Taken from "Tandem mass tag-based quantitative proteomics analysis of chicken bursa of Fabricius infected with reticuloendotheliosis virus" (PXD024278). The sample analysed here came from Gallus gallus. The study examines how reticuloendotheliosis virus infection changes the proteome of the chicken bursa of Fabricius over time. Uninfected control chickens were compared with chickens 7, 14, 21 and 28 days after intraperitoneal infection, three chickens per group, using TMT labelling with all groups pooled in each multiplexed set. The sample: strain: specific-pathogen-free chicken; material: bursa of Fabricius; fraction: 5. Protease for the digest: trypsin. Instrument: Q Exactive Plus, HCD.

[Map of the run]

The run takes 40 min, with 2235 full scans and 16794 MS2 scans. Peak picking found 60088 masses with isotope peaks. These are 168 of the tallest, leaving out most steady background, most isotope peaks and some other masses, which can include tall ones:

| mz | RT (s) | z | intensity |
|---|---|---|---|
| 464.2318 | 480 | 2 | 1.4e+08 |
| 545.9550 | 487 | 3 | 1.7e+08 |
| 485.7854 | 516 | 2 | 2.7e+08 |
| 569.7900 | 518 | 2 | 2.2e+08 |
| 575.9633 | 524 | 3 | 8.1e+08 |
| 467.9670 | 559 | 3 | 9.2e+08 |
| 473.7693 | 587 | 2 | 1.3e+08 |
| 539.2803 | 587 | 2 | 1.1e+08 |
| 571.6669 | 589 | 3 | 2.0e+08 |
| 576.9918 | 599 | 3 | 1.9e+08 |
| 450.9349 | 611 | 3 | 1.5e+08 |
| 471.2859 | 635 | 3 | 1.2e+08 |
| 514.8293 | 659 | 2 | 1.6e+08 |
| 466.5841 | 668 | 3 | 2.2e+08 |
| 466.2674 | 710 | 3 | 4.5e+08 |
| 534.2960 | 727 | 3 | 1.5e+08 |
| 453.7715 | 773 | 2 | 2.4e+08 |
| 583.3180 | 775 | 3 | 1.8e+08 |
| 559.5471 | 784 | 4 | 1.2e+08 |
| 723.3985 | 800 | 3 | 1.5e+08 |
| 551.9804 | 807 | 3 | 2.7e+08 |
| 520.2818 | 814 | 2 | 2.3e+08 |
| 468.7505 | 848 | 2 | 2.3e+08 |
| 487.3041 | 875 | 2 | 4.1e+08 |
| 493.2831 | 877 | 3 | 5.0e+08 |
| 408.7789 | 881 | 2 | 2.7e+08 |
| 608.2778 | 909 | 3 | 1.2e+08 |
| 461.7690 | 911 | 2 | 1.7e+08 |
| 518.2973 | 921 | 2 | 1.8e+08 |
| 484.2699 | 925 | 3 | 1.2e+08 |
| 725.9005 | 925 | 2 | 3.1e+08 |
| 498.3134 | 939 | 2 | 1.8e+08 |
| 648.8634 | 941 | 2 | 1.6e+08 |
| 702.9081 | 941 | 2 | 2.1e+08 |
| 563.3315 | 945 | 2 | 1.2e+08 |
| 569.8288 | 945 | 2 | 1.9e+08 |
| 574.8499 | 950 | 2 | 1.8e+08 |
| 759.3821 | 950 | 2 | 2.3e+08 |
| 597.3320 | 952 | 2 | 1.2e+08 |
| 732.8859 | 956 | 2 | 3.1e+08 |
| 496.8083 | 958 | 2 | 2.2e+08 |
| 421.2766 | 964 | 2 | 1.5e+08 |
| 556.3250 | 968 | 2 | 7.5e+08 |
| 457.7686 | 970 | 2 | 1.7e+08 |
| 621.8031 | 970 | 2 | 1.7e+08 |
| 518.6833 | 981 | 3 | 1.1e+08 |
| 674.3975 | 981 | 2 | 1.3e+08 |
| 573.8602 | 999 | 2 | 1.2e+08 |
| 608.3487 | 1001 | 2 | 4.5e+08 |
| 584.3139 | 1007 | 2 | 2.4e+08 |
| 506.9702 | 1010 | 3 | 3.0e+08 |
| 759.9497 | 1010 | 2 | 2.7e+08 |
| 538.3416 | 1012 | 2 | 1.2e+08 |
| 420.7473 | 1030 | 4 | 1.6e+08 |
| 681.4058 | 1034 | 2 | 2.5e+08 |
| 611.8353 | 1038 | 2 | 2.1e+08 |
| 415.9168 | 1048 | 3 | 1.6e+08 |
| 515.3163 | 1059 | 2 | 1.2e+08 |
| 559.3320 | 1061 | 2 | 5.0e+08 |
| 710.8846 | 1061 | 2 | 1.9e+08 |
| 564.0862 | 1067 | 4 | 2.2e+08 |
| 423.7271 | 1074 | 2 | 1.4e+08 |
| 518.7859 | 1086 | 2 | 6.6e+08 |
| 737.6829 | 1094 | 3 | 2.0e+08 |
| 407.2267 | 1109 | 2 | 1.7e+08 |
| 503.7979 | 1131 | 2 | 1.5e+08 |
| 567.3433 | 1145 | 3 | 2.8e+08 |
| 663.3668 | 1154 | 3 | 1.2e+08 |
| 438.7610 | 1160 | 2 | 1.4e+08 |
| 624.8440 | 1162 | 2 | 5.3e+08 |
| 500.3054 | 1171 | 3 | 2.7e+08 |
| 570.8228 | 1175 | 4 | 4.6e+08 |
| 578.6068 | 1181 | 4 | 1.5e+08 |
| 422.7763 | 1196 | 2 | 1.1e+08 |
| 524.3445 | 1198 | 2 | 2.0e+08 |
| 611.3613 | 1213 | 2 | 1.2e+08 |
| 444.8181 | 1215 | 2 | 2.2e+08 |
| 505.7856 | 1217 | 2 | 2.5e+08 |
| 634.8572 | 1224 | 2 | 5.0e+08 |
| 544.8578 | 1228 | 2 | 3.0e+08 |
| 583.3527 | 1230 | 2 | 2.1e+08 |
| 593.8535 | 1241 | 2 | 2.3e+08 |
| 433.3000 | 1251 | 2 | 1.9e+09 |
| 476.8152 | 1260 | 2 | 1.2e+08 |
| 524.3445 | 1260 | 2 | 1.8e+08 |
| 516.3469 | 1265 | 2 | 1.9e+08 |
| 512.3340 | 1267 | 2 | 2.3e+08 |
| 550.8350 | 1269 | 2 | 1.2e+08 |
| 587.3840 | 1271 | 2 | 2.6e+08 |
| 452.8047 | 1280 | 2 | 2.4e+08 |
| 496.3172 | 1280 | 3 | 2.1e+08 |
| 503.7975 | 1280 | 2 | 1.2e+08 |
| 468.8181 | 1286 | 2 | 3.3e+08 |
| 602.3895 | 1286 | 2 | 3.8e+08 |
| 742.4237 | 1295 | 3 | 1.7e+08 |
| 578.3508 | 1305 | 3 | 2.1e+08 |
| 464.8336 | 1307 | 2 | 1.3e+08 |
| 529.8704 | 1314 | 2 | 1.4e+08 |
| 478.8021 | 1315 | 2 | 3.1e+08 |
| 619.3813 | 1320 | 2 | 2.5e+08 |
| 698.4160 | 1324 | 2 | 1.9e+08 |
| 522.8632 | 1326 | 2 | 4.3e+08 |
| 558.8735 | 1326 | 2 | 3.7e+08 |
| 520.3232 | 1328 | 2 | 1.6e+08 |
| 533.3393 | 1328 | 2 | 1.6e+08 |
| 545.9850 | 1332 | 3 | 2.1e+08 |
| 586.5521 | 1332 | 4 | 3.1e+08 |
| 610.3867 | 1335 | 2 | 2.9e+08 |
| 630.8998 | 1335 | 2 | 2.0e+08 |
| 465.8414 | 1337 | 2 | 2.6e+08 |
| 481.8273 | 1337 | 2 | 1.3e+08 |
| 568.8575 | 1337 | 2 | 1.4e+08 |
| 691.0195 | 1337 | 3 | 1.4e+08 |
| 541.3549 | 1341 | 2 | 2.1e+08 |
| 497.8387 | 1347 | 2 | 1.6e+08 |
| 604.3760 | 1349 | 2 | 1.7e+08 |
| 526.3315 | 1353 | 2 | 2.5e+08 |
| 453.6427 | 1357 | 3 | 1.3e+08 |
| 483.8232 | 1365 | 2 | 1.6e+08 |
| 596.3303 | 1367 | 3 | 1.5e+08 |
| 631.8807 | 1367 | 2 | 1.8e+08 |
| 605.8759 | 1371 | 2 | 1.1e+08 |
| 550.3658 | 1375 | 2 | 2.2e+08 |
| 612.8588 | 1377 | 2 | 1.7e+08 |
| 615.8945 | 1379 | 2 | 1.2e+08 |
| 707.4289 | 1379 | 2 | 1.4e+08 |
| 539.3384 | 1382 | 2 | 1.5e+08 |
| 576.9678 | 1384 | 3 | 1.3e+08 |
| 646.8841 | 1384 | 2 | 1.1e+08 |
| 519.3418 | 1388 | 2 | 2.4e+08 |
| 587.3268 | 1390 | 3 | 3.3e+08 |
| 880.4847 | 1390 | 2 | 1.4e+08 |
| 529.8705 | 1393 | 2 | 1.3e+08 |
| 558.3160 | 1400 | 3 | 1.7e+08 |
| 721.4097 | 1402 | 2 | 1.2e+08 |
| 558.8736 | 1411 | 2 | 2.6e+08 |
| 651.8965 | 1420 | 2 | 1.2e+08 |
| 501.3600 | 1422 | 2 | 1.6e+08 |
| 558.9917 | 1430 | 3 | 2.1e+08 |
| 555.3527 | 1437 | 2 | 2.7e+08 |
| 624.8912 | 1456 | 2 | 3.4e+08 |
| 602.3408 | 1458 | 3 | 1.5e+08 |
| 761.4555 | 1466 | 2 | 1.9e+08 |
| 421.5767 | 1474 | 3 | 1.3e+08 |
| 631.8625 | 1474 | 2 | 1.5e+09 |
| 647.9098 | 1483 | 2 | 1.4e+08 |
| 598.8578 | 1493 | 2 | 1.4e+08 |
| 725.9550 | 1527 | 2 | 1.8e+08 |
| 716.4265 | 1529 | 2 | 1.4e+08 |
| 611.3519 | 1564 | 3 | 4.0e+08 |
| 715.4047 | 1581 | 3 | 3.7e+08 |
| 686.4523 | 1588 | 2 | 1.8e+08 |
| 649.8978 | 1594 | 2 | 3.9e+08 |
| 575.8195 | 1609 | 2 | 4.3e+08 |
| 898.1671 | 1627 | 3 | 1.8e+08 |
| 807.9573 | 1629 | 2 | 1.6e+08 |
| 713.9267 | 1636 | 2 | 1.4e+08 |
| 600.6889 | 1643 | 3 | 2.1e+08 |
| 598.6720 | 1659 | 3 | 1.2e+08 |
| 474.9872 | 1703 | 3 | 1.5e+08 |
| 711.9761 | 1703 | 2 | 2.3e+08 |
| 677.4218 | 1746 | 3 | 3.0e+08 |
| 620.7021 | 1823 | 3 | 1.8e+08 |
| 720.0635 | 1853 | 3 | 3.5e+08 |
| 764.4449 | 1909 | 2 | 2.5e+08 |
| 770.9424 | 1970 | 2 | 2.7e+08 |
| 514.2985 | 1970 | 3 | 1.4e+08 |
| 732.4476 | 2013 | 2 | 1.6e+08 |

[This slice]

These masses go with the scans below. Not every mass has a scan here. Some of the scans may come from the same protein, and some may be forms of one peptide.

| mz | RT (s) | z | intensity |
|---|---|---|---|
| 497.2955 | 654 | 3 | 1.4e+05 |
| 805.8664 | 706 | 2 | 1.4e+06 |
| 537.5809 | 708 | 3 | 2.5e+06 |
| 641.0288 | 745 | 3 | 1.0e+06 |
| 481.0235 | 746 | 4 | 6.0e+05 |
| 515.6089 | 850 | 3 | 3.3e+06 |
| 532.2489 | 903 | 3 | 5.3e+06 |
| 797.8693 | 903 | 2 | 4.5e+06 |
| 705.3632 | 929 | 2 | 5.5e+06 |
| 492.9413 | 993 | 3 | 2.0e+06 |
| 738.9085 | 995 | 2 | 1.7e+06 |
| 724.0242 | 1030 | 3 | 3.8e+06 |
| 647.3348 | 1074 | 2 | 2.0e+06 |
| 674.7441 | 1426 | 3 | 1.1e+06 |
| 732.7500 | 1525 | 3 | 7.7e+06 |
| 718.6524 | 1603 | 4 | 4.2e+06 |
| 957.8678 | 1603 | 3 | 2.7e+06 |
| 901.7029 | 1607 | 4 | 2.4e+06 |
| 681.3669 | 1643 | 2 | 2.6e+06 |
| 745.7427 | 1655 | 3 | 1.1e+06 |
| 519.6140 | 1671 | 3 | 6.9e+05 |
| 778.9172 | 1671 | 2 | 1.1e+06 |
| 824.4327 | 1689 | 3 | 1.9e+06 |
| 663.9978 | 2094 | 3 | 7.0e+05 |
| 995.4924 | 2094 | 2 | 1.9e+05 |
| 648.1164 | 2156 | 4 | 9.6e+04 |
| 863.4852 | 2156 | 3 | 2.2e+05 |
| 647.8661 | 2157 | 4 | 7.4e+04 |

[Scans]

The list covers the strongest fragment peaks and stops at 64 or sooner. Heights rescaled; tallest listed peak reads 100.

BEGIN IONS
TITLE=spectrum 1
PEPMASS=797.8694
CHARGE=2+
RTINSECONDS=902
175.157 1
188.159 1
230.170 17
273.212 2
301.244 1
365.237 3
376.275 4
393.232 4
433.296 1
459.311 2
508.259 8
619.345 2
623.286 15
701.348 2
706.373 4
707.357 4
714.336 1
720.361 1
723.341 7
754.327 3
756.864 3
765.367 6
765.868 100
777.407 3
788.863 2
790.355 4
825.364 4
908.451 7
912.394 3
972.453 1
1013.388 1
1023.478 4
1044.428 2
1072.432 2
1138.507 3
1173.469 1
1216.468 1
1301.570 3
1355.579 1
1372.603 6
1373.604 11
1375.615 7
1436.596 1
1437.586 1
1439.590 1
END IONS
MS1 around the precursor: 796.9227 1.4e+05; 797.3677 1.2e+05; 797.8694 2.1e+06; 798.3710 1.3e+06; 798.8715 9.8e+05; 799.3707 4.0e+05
Fragment ions:
y1 +K[TMT6plex]: 376.275
y6: 972.453
b1 +[TMT6plex]-Y: 393.232
b2 +D: 508.259
b3 +D: 623.286
b4 +M: 754.327
b5 +A: 825.364
b6 +S: 912.394
b7 +C[Carbamidomethyl]: 1072.432
y2-CH4SO: 459.311
y3-CH4SO: 619.345
y4-CH4SO: 706.373
y5-CH4SO: 777.407
y6-CH4SO: 908.451
y7-CH4SO: 1023.478
y8-CH4SO: 1138.507
a1: 365.237
a7: 1044.428
precursor-CH4SO^2: 765.868
precursor-H2O^2: 788.863
whole tag: 230.170
Best match: [TMT6plex]-YDDMASC[Carbamidomethyl]M[Oxidation]K[TMT6plex] (almost certain)
Protein: 14-3-3 protein zeta (YWHAZ, Q5ZKC9)

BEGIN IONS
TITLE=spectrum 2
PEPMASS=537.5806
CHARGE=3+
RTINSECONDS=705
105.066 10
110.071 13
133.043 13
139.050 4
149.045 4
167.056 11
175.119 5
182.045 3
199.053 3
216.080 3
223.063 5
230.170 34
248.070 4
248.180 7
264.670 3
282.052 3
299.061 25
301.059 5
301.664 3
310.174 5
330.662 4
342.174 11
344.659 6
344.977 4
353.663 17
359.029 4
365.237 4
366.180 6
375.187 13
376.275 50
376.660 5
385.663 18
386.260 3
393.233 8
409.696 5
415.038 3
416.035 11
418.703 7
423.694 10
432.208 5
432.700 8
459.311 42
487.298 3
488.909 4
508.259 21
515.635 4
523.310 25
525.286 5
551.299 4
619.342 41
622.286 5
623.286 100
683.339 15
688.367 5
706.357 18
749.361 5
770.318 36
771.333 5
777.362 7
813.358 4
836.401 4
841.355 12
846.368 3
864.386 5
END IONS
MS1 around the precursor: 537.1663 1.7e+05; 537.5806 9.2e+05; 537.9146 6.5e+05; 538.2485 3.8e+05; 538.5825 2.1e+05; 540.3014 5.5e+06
Against scan 1, the neutral mass is about 16.00 Da heavier. Shared peaks include scan 1's b1, b2, b3 and y1. Moved by the same mass: that scan's b4 to 770.318, b5 to 841.355.
Fragment ions:
y1 +K[TMT6plex]: 376.275
y2 +M[Oxidation]: 523.310
y3 +C[Carbamidomethyl]: 683.339
y3^2: 342.174
b1 +[TMT6plex]-Y: 393.233
b2 +D: 508.259
b3 +D: 623.286
b4 +M[Oxidation]: 770.318
b5 +A: 841.355
y2-CH4SO: 459.311
y3-CH4SO: 619.342
y3-CH4SO^2: 310.174
b5-CH4SO: 777.362
b6-CH4SO: 864.386
a1: 365.237
a5: 813.358
C(cam) immonium: 133.043
whole tag: 230.170
Best match: [TMT6plex]-YDDM[Oxidation]ASC[Carbamidomethyl]M[Oxidation]K[TMT6plex] (almost certain)
Protein: 14-3-3 protein zeta (YWHAZ, Q5ZKC9)

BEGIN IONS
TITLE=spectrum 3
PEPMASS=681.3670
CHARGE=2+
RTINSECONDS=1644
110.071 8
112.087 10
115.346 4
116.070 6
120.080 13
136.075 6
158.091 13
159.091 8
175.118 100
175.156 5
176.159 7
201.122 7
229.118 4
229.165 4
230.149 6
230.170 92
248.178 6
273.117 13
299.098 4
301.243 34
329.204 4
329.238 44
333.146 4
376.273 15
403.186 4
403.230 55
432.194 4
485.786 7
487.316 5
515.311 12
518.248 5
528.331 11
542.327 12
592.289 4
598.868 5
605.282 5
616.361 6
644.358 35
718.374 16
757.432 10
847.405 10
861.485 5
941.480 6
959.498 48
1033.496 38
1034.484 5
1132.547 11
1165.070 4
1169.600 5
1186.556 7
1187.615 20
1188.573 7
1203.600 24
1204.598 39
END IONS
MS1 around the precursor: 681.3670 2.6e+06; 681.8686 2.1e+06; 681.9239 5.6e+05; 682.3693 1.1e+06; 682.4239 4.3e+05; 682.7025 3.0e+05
Fragment ions:
y1 +R: 175.118
y3 +ID: 403.230
y4 +D: 518.248
y5 +S: 605.282
y6 +L: 718.374
y7 +E: 847.405
y8 +W: 1033.496
b1 +[TMT6plex]-V: 329.238
b2 +W: 515.311
b3 +E: 644.358
b4 +L: 757.432
b6 +SD: 959.498
b8 +ID: 1187.615
y1-NH3: 158.091
y2-NH3: 273.117
b6-H2O: 941.480
b8-H2O: 1169.600
a1: 301.243
a2: 487.316
a3: 616.361
int(LS): 201.122
int(DI): 229.118
R-NH3 immonium: 112.087
W immonium: 159.091
whole tag: 230.170
Best match: [TMT6plex]-VWELSDIDR (almost certain)
Protein: Epidermal growth factor receptor pathway substrate 15 (EPS15, A0A8V0ZYI9)

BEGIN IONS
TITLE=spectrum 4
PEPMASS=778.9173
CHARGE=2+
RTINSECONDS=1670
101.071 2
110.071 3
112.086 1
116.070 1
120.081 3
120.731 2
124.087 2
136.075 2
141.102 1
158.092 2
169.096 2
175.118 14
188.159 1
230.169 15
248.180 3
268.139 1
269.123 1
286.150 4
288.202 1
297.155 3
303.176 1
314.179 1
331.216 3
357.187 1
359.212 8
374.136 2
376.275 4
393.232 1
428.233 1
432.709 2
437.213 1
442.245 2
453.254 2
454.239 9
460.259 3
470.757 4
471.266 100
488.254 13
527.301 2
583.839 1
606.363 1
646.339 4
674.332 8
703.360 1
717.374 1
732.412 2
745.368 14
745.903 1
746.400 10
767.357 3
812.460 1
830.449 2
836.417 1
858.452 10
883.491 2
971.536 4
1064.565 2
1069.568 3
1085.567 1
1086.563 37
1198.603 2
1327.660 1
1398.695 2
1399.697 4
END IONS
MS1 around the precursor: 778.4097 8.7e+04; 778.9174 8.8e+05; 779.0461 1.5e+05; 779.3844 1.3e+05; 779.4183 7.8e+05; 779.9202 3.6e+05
Fragment ions:
y1 +R: 175.118
y2 +Q: 303.176
y4 +PA: 471.266
y7 +LLD: 812.460
y8 +A: 883.491
y9 +W: 1069.568
b1 +[TMT6plex]-E: 359.212
b2 +E: 488.254
b3 +W: 674.332
b4 +A: 745.368
b5 +L: 858.452
b6 +L: 971.536
b7 +D: 1086.563
y1-NH3: 158.092
y2-NH3: 286.150
y3-NH3: 357.187
y4-H2O: 453.254
y4-NH3: 454.239
a1: 331.216
a2: 460.259
a3: 646.339
a4: 717.374
int(PA-CO): 141.102
int(PA): 169.096
int(PAQ): 297.155
Q immonium: 101.071
R-NH3 immonium: 112.086
whole tag: 230.169
Best match: [TMT6plex]-EEWALLDPAQR (almost certain)
Protein: Zinc finger protein 624 (ZNF624, A0A8V0X3L0)

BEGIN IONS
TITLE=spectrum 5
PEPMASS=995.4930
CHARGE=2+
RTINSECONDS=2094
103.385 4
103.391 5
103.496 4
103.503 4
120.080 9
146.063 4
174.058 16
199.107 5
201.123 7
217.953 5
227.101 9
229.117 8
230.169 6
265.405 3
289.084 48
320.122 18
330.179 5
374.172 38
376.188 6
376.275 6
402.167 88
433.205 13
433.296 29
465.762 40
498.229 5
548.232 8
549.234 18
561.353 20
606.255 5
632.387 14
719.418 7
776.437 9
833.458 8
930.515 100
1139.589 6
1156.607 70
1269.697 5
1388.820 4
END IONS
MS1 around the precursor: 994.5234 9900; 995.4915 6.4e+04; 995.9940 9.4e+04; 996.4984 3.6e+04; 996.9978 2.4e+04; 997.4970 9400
Fragment ions:
y1 +K[TMT6plex]: 376.275
y2 +G: 433.296
y3 +Q: 561.353
y4 +A: 632.387
y5 +S: 719.418
y6 +G: 776.437
y7 +G: 833.458
y8 +P: 930.515
y8^2: 465.762
y10 +PE: 1156.607
y11 +L: 1269.697
b1 +[Acetyl]-M: 174.058
b2 +D: 289.084
b3 +L: 402.167
b4 +F: 549.234
b5 +G: 606.255
y10-NH3: 1139.589
a1: 146.063
a3: 374.172
int(PE-CO): 199.107
int(DL-CO): 201.123
int(PE): 227.101
int(DL): 229.117
int(FGD): 320.122
int(DLFG): 433.205
int(PGGSAQ): 498.229
F immonium: 120.080
whole tag: 230.169
Best match: [Acetyl]-MDLFGDLPEPGGSAQGK[TMT6plex] (almost certain)
Protein: Integrin-linked kinase-associated serine/threonine phosphatase 2C (ILKAP, E1BYA9)

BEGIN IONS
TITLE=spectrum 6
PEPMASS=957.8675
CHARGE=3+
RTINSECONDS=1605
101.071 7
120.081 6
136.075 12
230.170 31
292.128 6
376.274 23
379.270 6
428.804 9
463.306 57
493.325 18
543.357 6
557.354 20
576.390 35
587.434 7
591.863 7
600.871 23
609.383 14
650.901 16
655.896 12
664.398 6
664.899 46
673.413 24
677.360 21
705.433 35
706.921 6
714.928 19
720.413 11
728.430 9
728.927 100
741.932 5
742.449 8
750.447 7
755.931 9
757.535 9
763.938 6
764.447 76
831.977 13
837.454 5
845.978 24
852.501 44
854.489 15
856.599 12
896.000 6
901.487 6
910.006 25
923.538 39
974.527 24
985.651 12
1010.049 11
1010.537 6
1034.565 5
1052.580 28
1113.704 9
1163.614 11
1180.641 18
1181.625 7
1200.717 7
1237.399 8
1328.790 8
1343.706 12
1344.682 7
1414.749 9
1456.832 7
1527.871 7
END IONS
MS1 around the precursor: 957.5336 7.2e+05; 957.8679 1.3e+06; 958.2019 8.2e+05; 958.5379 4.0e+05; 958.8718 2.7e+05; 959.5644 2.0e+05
Fragment ions:
y1 +K[TMT6plex]: 376.274
y2 +S: 463.306
y3 +I: 576.390
y4 +E: 705.433
y5 +F: 852.501
y6 +A: 923.538
y7 +E: 1052.580
y8 +Q: 1180.641
y9 +Y: 1343.706
y10 +A: 1414.749
b3 +[TMT6plex]-K[TMT6plex]GI: 757.535
b3^2: 379.270
b4 +V: 856.599
b4^2: 428.804
b5 +E: 985.651
b5^2: 493.325
b6 +Q: 1113.704
b6^2: 557.354
b7^2 +S: 600.871
b8 +Q: 1328.790
b8^2: 664.899
b9^2 +Q: 728.927
b10^2 +A: 764.447
b11^2 +Y: 845.978
b12^2 +Q: 910.006
b13^2 +E: 974.527
b14^2 +A: 1010.049
y7-H2O: 1034.565
y8-NH3: 1163.614
b7-H2O^2: 591.863
b8-H2O^2: 655.896
b9-NH3^2: 720.413
b10-NH3^2: 755.931
b12-NH3^2: 901.487
int(YQ): 292.128
Q immonium: 101.071
F immonium: 120.081
Y immonium: 136.075
whole tag: 230.170
Best match: [TMT6plex]-K[TMT6plex]GIVEQSQQAYQEAFEISK[TMT6plex] with an M+1 precursor (almost certain)
Protein: 14-3-3 protein zeta (YWHAZ, Q5ZKC9)

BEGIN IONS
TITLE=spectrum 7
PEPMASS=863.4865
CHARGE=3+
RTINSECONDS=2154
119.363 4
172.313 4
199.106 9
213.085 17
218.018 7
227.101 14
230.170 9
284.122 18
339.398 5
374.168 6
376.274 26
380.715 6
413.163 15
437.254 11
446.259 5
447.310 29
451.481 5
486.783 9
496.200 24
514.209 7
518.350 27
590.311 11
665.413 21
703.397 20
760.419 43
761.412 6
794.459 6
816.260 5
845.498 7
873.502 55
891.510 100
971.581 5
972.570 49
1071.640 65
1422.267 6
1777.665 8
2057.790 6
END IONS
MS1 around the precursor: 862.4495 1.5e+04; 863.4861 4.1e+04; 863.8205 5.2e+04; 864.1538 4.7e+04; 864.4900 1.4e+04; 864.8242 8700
Fragment ions:
y1 +K[TMT6plex]: 376.274
y2 +A: 447.310
y3 +A: 518.350
y4 +F: 665.413
y5 +E: 794.459
y6 +P: 891.510
y6^2: 446.259
b3 +[TMT6plex]-SC[Carbamidomethyl]L: 590.311
b4 +I: 703.397
b5 +G: 760.419
b6 +I: 873.502
b7 +V: 972.570
b8 +V: 1071.640
y6-H2O^2: 437.254
int(PE-CO): 199.106
int(PD): 213.085
int(PE): 227.101
int(PDA): 284.122
int(PEF): 374.168
int(PDAE): 413.163
int(PDAET): 514.209
whole tag: 230.170
Best match: [TMT6plex]-SC[Carbamidomethyl]LIGIVVPDAETLPEFAAK[TMT6plex] (almost certain)
Protein: Long-chain-fatty-acid--CoA ligase (ACSL5, A0A8V0ZC41)

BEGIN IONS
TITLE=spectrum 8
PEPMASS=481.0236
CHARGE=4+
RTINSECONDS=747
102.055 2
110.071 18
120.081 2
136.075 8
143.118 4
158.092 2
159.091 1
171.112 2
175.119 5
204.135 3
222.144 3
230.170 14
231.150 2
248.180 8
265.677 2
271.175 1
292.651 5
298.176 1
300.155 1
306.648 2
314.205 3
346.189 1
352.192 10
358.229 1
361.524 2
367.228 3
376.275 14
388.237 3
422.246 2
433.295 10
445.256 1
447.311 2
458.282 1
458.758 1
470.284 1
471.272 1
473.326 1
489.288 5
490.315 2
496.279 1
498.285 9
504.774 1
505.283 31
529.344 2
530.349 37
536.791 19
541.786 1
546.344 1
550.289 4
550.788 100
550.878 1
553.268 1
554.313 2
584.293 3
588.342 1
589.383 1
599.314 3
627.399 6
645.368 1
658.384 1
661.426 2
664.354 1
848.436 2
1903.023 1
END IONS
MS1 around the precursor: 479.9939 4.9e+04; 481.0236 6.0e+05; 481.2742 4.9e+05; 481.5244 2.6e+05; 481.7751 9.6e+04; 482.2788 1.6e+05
Fragment ions:
y1 +K[TMT6plex]: 376.275
y2 +G: 433.295
y3 +P: 530.349
y3^2: 265.677
y4 +P: 627.399
y4^2: 314.205
b2 +[TMT6plex]-TG: 388.237
b3 +T: 489.288
b6^2 +PTR: 422.246
b8^2 +PC[Carbamidomethyl]: 550.788
b9^2 +P: 599.314
b3-H2O: 471.272
b8-H2O^2: 541.786
int(TPT): 300.155
whole tag: 230.170
Best match: [TMT6plex]-TGTPTRPC[Carbamidomethyl]PPPPGK[TMT6plex] (almost certain)
Protein: Epidermal growth factor receptor pathway substrate 15 (EPS15, A0A8V0ZYI9)

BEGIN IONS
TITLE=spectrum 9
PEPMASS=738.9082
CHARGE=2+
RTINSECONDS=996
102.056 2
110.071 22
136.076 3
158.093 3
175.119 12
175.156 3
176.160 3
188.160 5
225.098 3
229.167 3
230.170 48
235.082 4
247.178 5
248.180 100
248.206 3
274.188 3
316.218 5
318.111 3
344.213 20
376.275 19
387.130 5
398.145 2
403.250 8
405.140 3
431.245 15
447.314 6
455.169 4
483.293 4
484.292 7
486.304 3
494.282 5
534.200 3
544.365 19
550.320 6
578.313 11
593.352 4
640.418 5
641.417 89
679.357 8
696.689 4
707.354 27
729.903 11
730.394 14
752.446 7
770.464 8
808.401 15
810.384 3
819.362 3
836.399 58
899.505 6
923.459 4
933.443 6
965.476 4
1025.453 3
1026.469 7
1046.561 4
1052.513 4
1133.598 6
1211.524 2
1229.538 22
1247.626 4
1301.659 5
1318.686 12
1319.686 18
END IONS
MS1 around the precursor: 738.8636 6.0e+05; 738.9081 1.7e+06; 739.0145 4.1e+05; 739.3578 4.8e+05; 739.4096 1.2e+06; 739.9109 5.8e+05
Fragment ions:
y1 +K[TMT6plex]: 376.275
y2 +A: 447.314
y3 +P: 544.365
y4 +P: 641.417
y5 +E: 770.464
y6 +E: 899.505
y7 +F: 1046.561
y8 +S: 1133.598
b1 +[TMT6plex]-N: 344.213
b2 +S: 431.245
b3 +F: 578.313
b4 +E: 707.354
b5 +E: 836.399
b6 +P: 933.443
y5-H2O: 752.446
a1: 316.218
a2: 403.250
a3: 550.320
a4: 679.357
a5: 808.401
precursor-H2O^2: 729.903
precursor-NH3^2: 730.394
E immonium: 102.056
whole tag: 230.170
Best match: [TMT6plex]-NSFEEPPAK[TMT6plex] (almost certain)
Protein: Epidermal growth factor receptor pathway substrate 15 (EPS15, A0A8V0ZYI9)

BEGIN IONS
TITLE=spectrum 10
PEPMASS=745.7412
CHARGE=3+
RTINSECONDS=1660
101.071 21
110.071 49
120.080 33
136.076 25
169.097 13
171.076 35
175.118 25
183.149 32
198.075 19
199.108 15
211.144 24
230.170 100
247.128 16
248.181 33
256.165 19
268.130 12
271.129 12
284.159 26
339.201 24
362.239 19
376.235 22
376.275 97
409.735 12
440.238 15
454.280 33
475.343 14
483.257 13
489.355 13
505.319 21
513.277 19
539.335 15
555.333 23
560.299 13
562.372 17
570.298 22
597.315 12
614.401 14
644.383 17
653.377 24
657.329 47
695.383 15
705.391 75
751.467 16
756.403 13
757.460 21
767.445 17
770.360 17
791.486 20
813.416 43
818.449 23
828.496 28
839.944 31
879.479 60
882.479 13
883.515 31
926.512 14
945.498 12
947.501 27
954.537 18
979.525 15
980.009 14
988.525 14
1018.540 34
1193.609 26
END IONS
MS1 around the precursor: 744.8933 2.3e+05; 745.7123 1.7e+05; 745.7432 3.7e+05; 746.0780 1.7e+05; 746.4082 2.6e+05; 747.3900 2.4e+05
Fragment ions:
y1 +K[TMT6plex]: 376.275
y2 +Y: 539.335
y3 +N: 653.377
y5 +PE: 879.479
y5^2: 440.238
b5: 818.449
b6 +E: 947.501
b7 +A: 1018.540
b7-CH4SO: 954.537
int(PLQ): 339.201
Q immonium: 101.071
Y immonium: 136.076
whole tag: 230.170
Best match: [TMT6plex]-M[Oxidation]QSLLEAPLQPENYK[TMT6plex] (almost certain)
Protein: Putative helicase MOV-10 (MOV10, Q5ZKD7)

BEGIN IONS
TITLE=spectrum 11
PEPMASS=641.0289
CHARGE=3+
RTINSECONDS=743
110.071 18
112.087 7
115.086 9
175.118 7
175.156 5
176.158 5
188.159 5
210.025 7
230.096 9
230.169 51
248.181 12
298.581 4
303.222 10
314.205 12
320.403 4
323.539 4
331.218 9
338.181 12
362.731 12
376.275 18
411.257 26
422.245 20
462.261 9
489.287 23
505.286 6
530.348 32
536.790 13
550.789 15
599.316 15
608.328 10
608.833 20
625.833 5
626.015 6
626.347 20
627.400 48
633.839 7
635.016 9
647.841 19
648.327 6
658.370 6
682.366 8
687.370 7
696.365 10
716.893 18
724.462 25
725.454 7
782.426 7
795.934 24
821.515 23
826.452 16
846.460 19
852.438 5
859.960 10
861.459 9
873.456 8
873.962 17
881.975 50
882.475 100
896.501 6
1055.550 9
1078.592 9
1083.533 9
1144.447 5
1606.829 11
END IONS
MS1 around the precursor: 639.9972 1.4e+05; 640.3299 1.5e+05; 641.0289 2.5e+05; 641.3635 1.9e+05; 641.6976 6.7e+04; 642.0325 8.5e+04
The same neutral mass as scan 8, at another charge and at about the same time. The peaks in common include scan 8's b3, b6^2, b8^2, b9^2, y1, y3, y4 and y4^2.
Fragment ions:
y1 +K[TMT6plex]: 376.275
y3 +PG: 530.348
y4 +P: 627.400
y4^2: 314.205
y5 +P: 724.462
y5^2: 362.731
y6 +P: 821.515
y6^2: 411.257
y8 +PC[Carbamidomethyl]: 1078.592
y11^2 +PTR: 716.893
y13^2 +GT: 795.934
b1 +[TMT6plex]-T: 331.218
b3 +GT: 489.287
b6^2 +PTR: 422.245
b8^2 +PC[Carbamidomethyl]: 550.789
b9^2 +P: 599.316
b10^2 +P: 647.841
b11^2 +P: 696.365
b7-NH3^2: 462.261
b8-NH3: 1083.533
b11-H2O^2: 687.370
a1: 303.222
R-NH3 immonium: 112.087
whole tag: 230.169
Best match: [TMT6plex]-TGTPTRPC[Carbamidomethyl]PPPPGK[TMT6plex] (almost certain)
Protein: Epidermal growth factor receptor pathway substrate 15 (EPS15, A0A8V0ZYI9)

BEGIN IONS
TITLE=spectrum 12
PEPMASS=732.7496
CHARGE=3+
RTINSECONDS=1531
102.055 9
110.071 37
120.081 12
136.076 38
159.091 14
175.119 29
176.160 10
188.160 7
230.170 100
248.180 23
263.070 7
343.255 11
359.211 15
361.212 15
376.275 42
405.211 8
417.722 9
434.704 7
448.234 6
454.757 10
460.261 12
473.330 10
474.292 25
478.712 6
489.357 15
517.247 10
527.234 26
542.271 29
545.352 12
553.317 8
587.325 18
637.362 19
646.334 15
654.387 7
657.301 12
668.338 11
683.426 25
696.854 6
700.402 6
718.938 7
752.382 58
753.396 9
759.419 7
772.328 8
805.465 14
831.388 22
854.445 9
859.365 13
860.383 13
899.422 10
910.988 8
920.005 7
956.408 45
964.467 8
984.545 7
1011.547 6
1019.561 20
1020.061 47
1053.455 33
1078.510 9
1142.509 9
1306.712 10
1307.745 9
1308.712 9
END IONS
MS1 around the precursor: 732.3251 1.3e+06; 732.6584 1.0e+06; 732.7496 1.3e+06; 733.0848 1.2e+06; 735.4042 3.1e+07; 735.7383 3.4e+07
Fragment ions:
y1 +K[TMT6plex]: 376.275
y2 +L: 489.357
y5^2 +K[TMT6plex]NE: 545.352
y7^2 +YI: 683.426
y9^2 +ED: 805.465
b1 +[TMT6plex]-E: 359.211
b3 +LD: 587.325
b5 +ED: 831.388
b10^2: 854.445
b11^2 +L: 910.988
E immonium: 102.055
Y immonium: 136.076
whole tag: 230.170
Best match: [TMT6plex]-ELDEDYIK[TMT6plex]NELK[TMT6plex] (almost certain)
Protein: Coactosin-like protein (COTL1, C7G537)

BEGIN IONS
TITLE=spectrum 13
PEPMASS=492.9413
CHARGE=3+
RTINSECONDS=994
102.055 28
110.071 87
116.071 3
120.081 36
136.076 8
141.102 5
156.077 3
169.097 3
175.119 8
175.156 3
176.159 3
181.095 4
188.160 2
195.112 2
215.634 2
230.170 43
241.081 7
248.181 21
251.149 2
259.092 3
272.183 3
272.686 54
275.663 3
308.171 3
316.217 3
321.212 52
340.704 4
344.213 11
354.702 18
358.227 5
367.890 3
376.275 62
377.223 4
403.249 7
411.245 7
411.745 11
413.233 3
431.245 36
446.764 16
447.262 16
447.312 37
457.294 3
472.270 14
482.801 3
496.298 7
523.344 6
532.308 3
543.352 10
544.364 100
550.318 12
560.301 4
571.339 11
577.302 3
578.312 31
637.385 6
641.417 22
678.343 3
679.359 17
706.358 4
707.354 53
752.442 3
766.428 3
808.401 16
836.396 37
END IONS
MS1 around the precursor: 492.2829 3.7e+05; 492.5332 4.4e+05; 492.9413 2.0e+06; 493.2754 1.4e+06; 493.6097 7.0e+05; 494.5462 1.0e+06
The same neutral mass as scan 9, in a different charge state and at about the same time. Shared peaks include that scan's b2, b3, b4, b5, y1, y2, y3 and y4.
Fragment ions:
y1 +K[TMT6plex]: 376.275
y2 +A: 447.312
y3 +P: 544.364
y3^2: 272.686
y4 +P: 641.417
y4^2: 321.212
b1 +[TMT6plex]-N: 344.213
b2 +S: 431.245
b3 +F: 578.312
b4 +E: 707.354
b5 +E: 836.396
y5-H2O: 752.442
y5-NH3^2: 377.223
b2-H2O: 413.233
b3-H2O: 560.301
a1: 316.217
a2: 403.249
a3: 550.318
a4: 679.359
a5: 808.401
int(PA-CO): 141.102
int(PA): 169.097
int(PP): 195.112
int(EE-H2O): 241.081
int(EE): 259.092
E immonium: 102.055
F immonium: 120.081
whole tag: 230.170
Best match: [TMT6plex]-NSFEEPPAK[TMT6plex] (almost certain)
Protein: Epidermal growth factor receptor pathway substrate 15 (EPS15, A0A8V0ZYI9)

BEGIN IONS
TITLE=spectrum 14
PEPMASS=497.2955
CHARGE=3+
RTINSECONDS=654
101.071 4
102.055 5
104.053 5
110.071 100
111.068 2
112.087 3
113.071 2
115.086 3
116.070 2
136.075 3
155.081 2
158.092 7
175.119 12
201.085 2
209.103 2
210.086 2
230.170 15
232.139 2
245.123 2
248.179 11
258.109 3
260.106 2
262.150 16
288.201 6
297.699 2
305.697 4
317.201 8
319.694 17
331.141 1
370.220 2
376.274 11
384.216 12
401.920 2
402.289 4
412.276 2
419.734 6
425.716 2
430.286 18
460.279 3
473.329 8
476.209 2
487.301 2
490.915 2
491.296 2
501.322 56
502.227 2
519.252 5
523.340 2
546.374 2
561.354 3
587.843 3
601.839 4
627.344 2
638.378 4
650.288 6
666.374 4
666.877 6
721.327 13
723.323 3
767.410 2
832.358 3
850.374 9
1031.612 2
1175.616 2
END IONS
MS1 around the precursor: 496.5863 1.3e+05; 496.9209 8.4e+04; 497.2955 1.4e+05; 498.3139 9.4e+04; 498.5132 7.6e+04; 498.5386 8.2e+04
Fragment ions: none made
Best match: none found

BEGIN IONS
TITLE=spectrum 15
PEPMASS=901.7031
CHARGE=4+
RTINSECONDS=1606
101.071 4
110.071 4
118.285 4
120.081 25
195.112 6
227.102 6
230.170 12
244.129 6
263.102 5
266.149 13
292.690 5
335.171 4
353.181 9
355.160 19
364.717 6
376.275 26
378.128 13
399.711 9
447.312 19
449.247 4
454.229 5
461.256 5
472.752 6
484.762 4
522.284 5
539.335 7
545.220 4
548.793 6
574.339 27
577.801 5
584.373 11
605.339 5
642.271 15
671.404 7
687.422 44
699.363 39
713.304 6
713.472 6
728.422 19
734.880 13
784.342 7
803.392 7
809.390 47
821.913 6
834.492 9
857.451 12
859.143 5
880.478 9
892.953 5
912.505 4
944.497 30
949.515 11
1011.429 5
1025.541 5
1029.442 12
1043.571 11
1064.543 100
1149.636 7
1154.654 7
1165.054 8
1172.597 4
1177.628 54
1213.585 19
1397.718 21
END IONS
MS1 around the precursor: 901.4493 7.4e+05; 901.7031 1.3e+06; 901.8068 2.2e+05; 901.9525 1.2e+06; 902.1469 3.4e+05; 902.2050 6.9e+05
Fragment ions:
y1 +K[TMT6plex]: 376.275
y2 +A: 447.312
y3 +H: 584.373
y3^2: 292.690
y4 +S: 671.404
y5 +G: 728.422
y5^2: 364.717
y7 +SE: 944.497
y7^2: 472.752
y8 +V: 1043.571
y8^2: 522.284
y11 +PEQ: 1397.718
y11^2: 699.363
y12^2 +A: 734.880
y14^2 +SS: 821.913
y16^2 +AA: 892.953
y22^2: 1165.054
y23^2 +P: 1213.585
y23^3: 809.390
b3 +[TMT6plex]-GSS: 461.256
b4 +L: 574.339
b5 +L: 687.422
b6 +F: 834.492
b7 +D: 949.515
b8 +D: 1064.543
b9 +L: 1177.628
y9-NH3^2: 577.801
a9: 1149.636
int(PP): 195.112
int(PE): 227.102
int(FD): 263.102
int(PPA): 266.149
int(PPAS): 353.181
int(PEQ): 355.160
int(FDD): 378.128
int(PEQV): 454.229
int(PASSSD): 545.220
Q immonium: 101.071
H immonium: 110.071
F immonium: 120.081
whole tag: 230.170
Best match: [TMT6plex]-GSSLLFDDLPPASSSDAASSAPEQVSEGSHAK[TMT6plex] with an M+1 precursor (almost certain)
Protein: Integrin-linked kinase-associated serine/threonine phosphatase 2C (ILKAP, E1BYA9)

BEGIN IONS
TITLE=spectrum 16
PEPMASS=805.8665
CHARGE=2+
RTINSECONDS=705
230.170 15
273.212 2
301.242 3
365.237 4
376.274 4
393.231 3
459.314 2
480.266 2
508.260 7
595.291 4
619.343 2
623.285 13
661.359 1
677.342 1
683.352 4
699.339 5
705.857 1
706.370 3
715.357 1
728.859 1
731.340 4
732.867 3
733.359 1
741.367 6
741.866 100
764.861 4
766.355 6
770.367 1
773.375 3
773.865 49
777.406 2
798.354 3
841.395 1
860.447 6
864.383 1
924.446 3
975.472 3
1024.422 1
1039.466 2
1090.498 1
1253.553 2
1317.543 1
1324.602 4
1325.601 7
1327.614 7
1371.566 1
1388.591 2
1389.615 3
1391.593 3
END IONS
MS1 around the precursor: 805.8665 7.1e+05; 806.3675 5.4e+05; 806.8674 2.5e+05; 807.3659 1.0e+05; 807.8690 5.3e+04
Same neutral mass as scan 2, at another charge and at about the same time. Shared peaks include that scan's b1, b2, b3, y1 and y3.
Fragment ions:
y1 +K[TMT6plex]: 376.274
y3 +C[Carbamidomethyl]M[Oxidation]: 683.352
y4 +S: 770.367
y5 +A: 841.395
b1 +[TMT6plex]-Y: 393.231
b2 +D: 508.260
b3 +D: 623.285
y2-CH4SO: 459.314
y3-CH4SO: 619.343
y4-CH4SO: 706.370
y5-CH4SO: 777.406
y6-CH4SO: 924.446
y7-CH4SO: 1039.466
b7-CH4SO: 1024.422
a1: 365.237
a2: 480.266
a3: 595.291
precursor-CH4SO^2: 773.865
whole tag: 230.170
Best match: [TMT6plex]-YDDM[Oxidation]ASC[Carbamidomethyl]M[Oxidation]K[TMT6plex] (highly likely)
Protein: 14-3-3 protein zeta (YWHAZ, Q5ZKC9)

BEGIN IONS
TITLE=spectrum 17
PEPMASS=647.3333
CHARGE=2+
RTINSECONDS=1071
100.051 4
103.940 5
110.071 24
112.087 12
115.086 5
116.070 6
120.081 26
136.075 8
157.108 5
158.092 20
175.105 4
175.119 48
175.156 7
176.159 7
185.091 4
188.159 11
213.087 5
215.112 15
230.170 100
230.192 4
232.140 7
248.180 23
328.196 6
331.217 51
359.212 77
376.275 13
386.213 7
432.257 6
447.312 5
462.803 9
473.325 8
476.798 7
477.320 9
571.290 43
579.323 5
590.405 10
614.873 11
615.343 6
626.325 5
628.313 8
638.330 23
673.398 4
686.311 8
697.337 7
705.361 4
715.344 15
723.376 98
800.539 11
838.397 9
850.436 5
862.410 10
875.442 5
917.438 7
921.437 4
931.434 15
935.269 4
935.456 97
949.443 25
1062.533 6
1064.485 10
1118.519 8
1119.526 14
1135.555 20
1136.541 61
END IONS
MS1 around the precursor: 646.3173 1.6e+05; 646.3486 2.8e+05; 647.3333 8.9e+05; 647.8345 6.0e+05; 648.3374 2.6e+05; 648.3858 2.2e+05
Fragment ions:
y1 +R: 175.119
y2 +G: 232.140
y4 +SI: 432.257
y5 +F: 579.323
y7 +GS: 723.376
y8 +D: 838.397
y9 +P: 935.456
b1 +[TMT6plex]-E: 359.212
b3 +PD: 571.290
b4 +G: 628.313
b5 +S: 715.344
b6 +F: 862.410
b7 +S: 949.443
b8 +I: 1062.533
y1-H2O: 157.108
y1-NH3: 158.092
y2-NH3: 215.112
y3-NH3: 328.196
y7-H2O: 705.361
y9-H2O: 917.438
b5-H2O: 697.337
b7-H2O: 931.434
a1: 331.217
precursor-H2O^2: 638.330
int(PD-CO): 185.091
int(PD): 213.087
R-NH3 immonium: 112.087
F immonium: 120.081
whole tag: 230.170
Best match: [TMT6plex]-EPDGSFSIGR (almost certain)
Protein: Putative helicase MOV-10 (MOV10, Q5ZKD7)

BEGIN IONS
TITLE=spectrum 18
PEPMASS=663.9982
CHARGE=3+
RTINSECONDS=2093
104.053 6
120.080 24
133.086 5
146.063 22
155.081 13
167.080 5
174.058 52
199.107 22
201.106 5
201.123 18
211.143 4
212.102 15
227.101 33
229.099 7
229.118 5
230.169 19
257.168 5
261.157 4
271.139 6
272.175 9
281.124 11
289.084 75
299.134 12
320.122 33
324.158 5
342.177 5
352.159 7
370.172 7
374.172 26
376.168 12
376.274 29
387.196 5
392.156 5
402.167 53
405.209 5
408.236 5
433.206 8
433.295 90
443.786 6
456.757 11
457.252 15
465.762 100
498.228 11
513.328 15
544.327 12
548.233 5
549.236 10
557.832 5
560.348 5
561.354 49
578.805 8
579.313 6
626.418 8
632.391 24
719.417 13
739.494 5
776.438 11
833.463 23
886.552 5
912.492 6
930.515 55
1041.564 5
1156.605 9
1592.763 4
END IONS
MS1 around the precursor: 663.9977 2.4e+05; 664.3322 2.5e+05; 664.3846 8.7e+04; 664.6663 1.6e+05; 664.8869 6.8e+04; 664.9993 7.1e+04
Same neutral mass as scan 5, in a different charge state and at about the same time. Shared peaks include that scan's y3, y4, y5, y6, y7, y8, y8^2 and y10.
Fragment ions:
y1 +K[TMT6plex]: 376.274
y2 +G: 433.295
y3 +Q: 561.354
y4 +A: 632.391
y5 +S: 719.417
y6 +G: 776.438
y7 +G: 833.463
y8 +P: 930.515
y8^2: 465.762
y10 +PE: 1156.605
y10^2: 578.805
b1 +[Acetyl]-M: 174.058
b2 +D: 289.084
b3 +L: 402.167
b4 +F: 549.236
y3-NH3: 544.327
y8-H2O^2: 456.757
y8-NH3^2: 457.252
a1: 146.063
a3: 374.172
int(PG): 155.081
int(PE-CO): 199.107
int(DL-CO): 201.123
int(LP): 211.143
int(PGG): 212.102
int(PE): 227.101
int(DL): 229.118
int(LF): 261.157
int(PGGS): 299.134
int(FGD): 320.122
int(PGGSA): 370.172
int(DLFG): 433.206
int(PGGSAQ): 498.228
M immonium: 104.053
F immonium: 120.080
whole tag: 230.169
Best match: [Acetyl]-MDLFGDLPEPGGSAQGK[TMT6plex] (almost certain)
Protein: Integrin-linked kinase-associated serine/threonine phosphatase 2C (ILKAP, E1BYA9)

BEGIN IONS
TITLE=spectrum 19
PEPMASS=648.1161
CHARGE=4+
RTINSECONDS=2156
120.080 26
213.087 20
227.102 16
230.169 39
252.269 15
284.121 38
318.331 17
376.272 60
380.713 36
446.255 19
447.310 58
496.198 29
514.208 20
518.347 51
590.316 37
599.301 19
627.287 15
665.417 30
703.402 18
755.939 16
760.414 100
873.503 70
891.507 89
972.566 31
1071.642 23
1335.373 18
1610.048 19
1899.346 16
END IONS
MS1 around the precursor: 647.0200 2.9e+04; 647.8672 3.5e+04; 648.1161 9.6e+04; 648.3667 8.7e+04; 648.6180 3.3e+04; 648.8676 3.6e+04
Fragment ions:
y1 +K[TMT6plex]: 376.272
y2 +A: 447.310
y3 +A: 518.347
y4 +F: 665.417
y6 +PE: 891.507
y6^2: 446.255
b3 +[TMT6plex]-SC[Carbamidomethyl]L: 590.316
b4 +I: 703.402
b5 +G: 760.414
b6 +I: 873.503
b7 +V: 972.566
b8 +V: 1071.642
int(PD): 213.087
int(PE): 227.102
int(PDA): 284.121
int(PDAET): 514.208
F immonium: 120.080
whole tag: 230.169
Best match: [TMT6plex]-SC[Carbamidomethyl]LIGIVVPDAETLPEFAAK[TMT6plex] with an M+1 precursor (almost certain)
Protein: Long-chain-fatty-acid--CoA ligase (ACSL5, A0A8V0ZC41)

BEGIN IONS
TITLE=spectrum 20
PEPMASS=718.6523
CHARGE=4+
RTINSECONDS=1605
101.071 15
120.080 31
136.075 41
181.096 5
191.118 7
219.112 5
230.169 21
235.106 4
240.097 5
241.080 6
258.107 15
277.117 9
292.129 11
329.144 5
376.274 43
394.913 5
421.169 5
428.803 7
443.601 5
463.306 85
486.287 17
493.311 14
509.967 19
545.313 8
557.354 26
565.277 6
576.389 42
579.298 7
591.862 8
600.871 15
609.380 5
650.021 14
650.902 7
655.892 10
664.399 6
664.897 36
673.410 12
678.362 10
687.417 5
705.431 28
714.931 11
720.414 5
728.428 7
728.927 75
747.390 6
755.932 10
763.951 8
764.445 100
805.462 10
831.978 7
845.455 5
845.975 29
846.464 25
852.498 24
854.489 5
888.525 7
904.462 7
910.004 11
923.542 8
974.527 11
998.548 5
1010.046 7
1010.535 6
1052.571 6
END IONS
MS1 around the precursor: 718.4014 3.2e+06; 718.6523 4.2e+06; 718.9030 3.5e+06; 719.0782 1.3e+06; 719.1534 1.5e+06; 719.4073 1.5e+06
Fragment ions:
y1 +K[TMT6plex]: 376.274
y2 +S: 463.306
y3 +I: 576.389
y4 +E: 705.431
y5 +F: 852.498
y6 +A: 923.542
y7 +E: 1052.571
b4^2: 428.803
b6^2 +EQ: 557.354
b7^2 +S: 600.871
b8^2 +Q: 664.897
b9^2 +Q: 728.927
b10^2 +A: 764.445
b11^2 +Y: 845.975
b12^2 +Q: 910.004
b13^2 +E: 974.527
b14^2 +A: 1010.046
y4-H2O: 687.417
b7-H2O^2: 591.862
b8-H2O^2: 655.892
b9-NH3^2: 720.414
b10-NH3^2: 755.932
int(AF-CO): 191.118
int(AF): 219.112
int(AY): 235.106
int(EQ-H2O): 240.097
int(EQ): 258.107
int(FE): 277.117
int(YQ): 292.129
int(QEA): 329.144
int(YQE): 421.169
Q immonium: 101.071
F immonium: 120.080
Y immonium: 136.075
whole tag: 230.169
Best match: [TMT6plex]-K[TMT6plex]GIVEQSQQAYQEAFEISK[TMT6plex] with an M+1 precursor (almost certain)
Protein: 14-3-3 protein zeta (YWHAZ, Q5ZKC9)

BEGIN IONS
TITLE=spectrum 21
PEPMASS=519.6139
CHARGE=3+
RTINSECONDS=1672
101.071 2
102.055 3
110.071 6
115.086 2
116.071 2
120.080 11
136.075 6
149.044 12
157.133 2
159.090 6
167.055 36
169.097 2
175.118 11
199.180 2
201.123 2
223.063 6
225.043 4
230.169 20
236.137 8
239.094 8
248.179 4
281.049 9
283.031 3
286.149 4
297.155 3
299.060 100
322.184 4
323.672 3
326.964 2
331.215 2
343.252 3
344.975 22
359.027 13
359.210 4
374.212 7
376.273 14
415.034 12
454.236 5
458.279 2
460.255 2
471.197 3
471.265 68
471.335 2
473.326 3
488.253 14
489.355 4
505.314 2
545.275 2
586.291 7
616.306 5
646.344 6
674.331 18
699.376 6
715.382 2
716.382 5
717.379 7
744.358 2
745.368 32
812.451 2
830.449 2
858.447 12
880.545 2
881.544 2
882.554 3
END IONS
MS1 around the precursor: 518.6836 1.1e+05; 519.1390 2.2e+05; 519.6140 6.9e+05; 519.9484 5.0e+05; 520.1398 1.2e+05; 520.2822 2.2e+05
Same neutral mass as scan 4, in a different charge state and at about the same time. Shared peaks include scan 4's b1, b2, b3, b4, b5, y1, y4 and y7.
Fragment ions:
y1 +R: 175.118
y3 +AQ: 374.212
y4 +P: 471.265
y4^2: 236.137
y5 +D: 586.291
y6 +L: 699.376
y7 +L: 812.451
b1 +[TMT6plex]-E: 359.210
b2 +E: 488.253
b3 +W: 674.331
b4 +A: 745.368
b5 +L: 858.447
y2-NH3: 286.149
y4-NH3: 454.236
a1: 331.215
a2: 460.255
int(PAQ): 297.155
Q immonium: 101.071
E immonium: 102.055
W immonium: 159.090
whole tag: 230.169
Best match: [TMT6plex]-EEWALLDPAQR (almost certain)
Protein: Zinc finger protein 624 (ZNF624, A0A8V0X3L0)

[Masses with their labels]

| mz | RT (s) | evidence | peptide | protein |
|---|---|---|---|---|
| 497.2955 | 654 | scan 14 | unlabelled | - |
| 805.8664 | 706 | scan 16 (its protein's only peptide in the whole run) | [TMT6plex]-YDDM[Oxidation]ASC[Carbamidomethyl]M[Oxidation]K[TMT6plex] | YWHAZ (rests on one peptide) |
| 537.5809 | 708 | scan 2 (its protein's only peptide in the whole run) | [TMT6plex]-YDDM[Oxidation]ASC[Carbamidomethyl]M[Oxidation]K[TMT6plex] | YWHAZ (rests on one peptide) |
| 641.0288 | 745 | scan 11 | [TMT6plex]-TGTPTRPC[Carbamidomethyl]PPPPGK[TMT6plex] | EPS15 |
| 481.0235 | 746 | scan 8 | [TMT6plex]-TGTPTRPC[Carbamidomethyl]PPPPGK[TMT6plex] | EPS15 |
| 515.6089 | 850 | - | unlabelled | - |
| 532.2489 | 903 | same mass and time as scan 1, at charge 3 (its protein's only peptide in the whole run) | [TMT6plex]-YDDMASC[Carbamidomethyl]M[Oxidation]K[TMT6plex] | YWHAZ (rests on one peptide) |
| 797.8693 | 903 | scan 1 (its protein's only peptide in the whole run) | [TMT6plex]-YDDMASC[Carbamidomethyl]M[Oxidation]K[TMT6plex] | YWHAZ (rests on one peptide) |
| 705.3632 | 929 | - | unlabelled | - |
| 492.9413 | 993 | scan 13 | [TMT6plex]-NSFEEPPAK[TMT6plex] | EPS15 |
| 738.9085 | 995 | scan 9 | [TMT6plex]-NSFEEPPAK[TMT6plex] | EPS15 |
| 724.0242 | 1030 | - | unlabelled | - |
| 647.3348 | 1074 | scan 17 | [TMT6plex]-EPDGSFSIGR | MOV10 |
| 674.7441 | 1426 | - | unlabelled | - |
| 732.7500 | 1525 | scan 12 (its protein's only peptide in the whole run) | [TMT6plex]-ELDEDYIK[TMT6plex]NELK[TMT6plex] | COTL1 (rests on one peptide) |
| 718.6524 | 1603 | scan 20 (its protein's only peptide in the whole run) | [TMT6plex]-K[TMT6plex]GIVEQSQQAYQEAFEISK[TMT6plex] with an M+1 precursor | YWHAZ (rests on one peptide) |
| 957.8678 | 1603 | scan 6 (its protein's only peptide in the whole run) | [TMT6plex]-K[TMT6plex]GIVEQSQQAYQEAFEISK[TMT6plex] with an M+1 precursor | YWHAZ (rests on one peptide) |
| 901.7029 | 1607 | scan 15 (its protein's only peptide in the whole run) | [TMT6plex]-GSSLLFDDLPPASSSDAASSAPEQVSEGSHAK[TMT6plex] with an M+1 precursor | ILKAP (rests on one peptide) |
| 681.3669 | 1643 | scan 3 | [TMT6plex]-VWELSDIDR | EPS15 |
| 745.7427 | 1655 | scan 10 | [TMT6plex]-M[Oxidation]QSLLEAPLQPENYK[TMT6plex] | MOV10 |
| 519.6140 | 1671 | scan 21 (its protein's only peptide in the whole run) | [TMT6plex]-EEWALLDPAQR | ZNF624 (rests on one peptide) |
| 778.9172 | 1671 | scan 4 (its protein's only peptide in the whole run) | [TMT6plex]-EEWALLDPAQR | ZNF624 (rests on one peptide) |
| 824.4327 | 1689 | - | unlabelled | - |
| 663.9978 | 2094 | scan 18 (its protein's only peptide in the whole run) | [Acetyl]-MDLFGDLPEPGGSAQGK[TMT6plex] | ILKAP (rests on one peptide) |
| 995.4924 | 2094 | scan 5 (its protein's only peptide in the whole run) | [Acetyl]-MDLFGDLPEPGGSAQGK[TMT6plex] | ILKAP (rests on one peptide) |
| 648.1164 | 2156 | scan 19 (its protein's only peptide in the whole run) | [TMT6plex]-SC[Carbamidomethyl]LIGIVVPDAETLPEFAAK[TMT6plex] with an M+1 precursor | ACSL5 (rests on one peptide) |
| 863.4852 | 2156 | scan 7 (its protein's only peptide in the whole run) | [TMT6plex]-SC[Carbamidomethyl]LIGIVVPDAETLPEFAAK[TMT6plex] | ACSL5 (rests on one peptide) |
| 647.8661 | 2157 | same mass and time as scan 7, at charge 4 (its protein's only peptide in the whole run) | [TMT6plex]-SC[Carbamidomethyl]LIGIVVPDAETLPEFAAK[TMT6plex] | ACSL5 (rests on one peptide) |

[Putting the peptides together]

- Scans 1, 2, 6, 16 and 20: 2 peptides of 14-3-3 protein zeta (YWHAZ, Q5ZKC9). These scans cover residues 19-27 and 139-157 of its 245 residues.
- Scans 3, 8, 9, 11 and 13: 3 peptides of Epidermal growth factor receptor pathway substrate 15 (EPS15, A0A8V0ZYI9). These scans cover residues 166-174, 781-789 and 801-814 of its 937 residues.
- Scans 5, 15 and 18: 2 peptides of Integrin-linked kinase-associated serine/threonine phosphatase 2C (ILKAP, E1BYA9). These scans cover residues 1-17 and 40-71 of its 389 residues.
- Scans 10 and 17: 2 peptides of Putative helicase MOV-10 (MOV10, Q5ZKD7). These scans cover residues 228-237 and 320-334 of its 967 residues.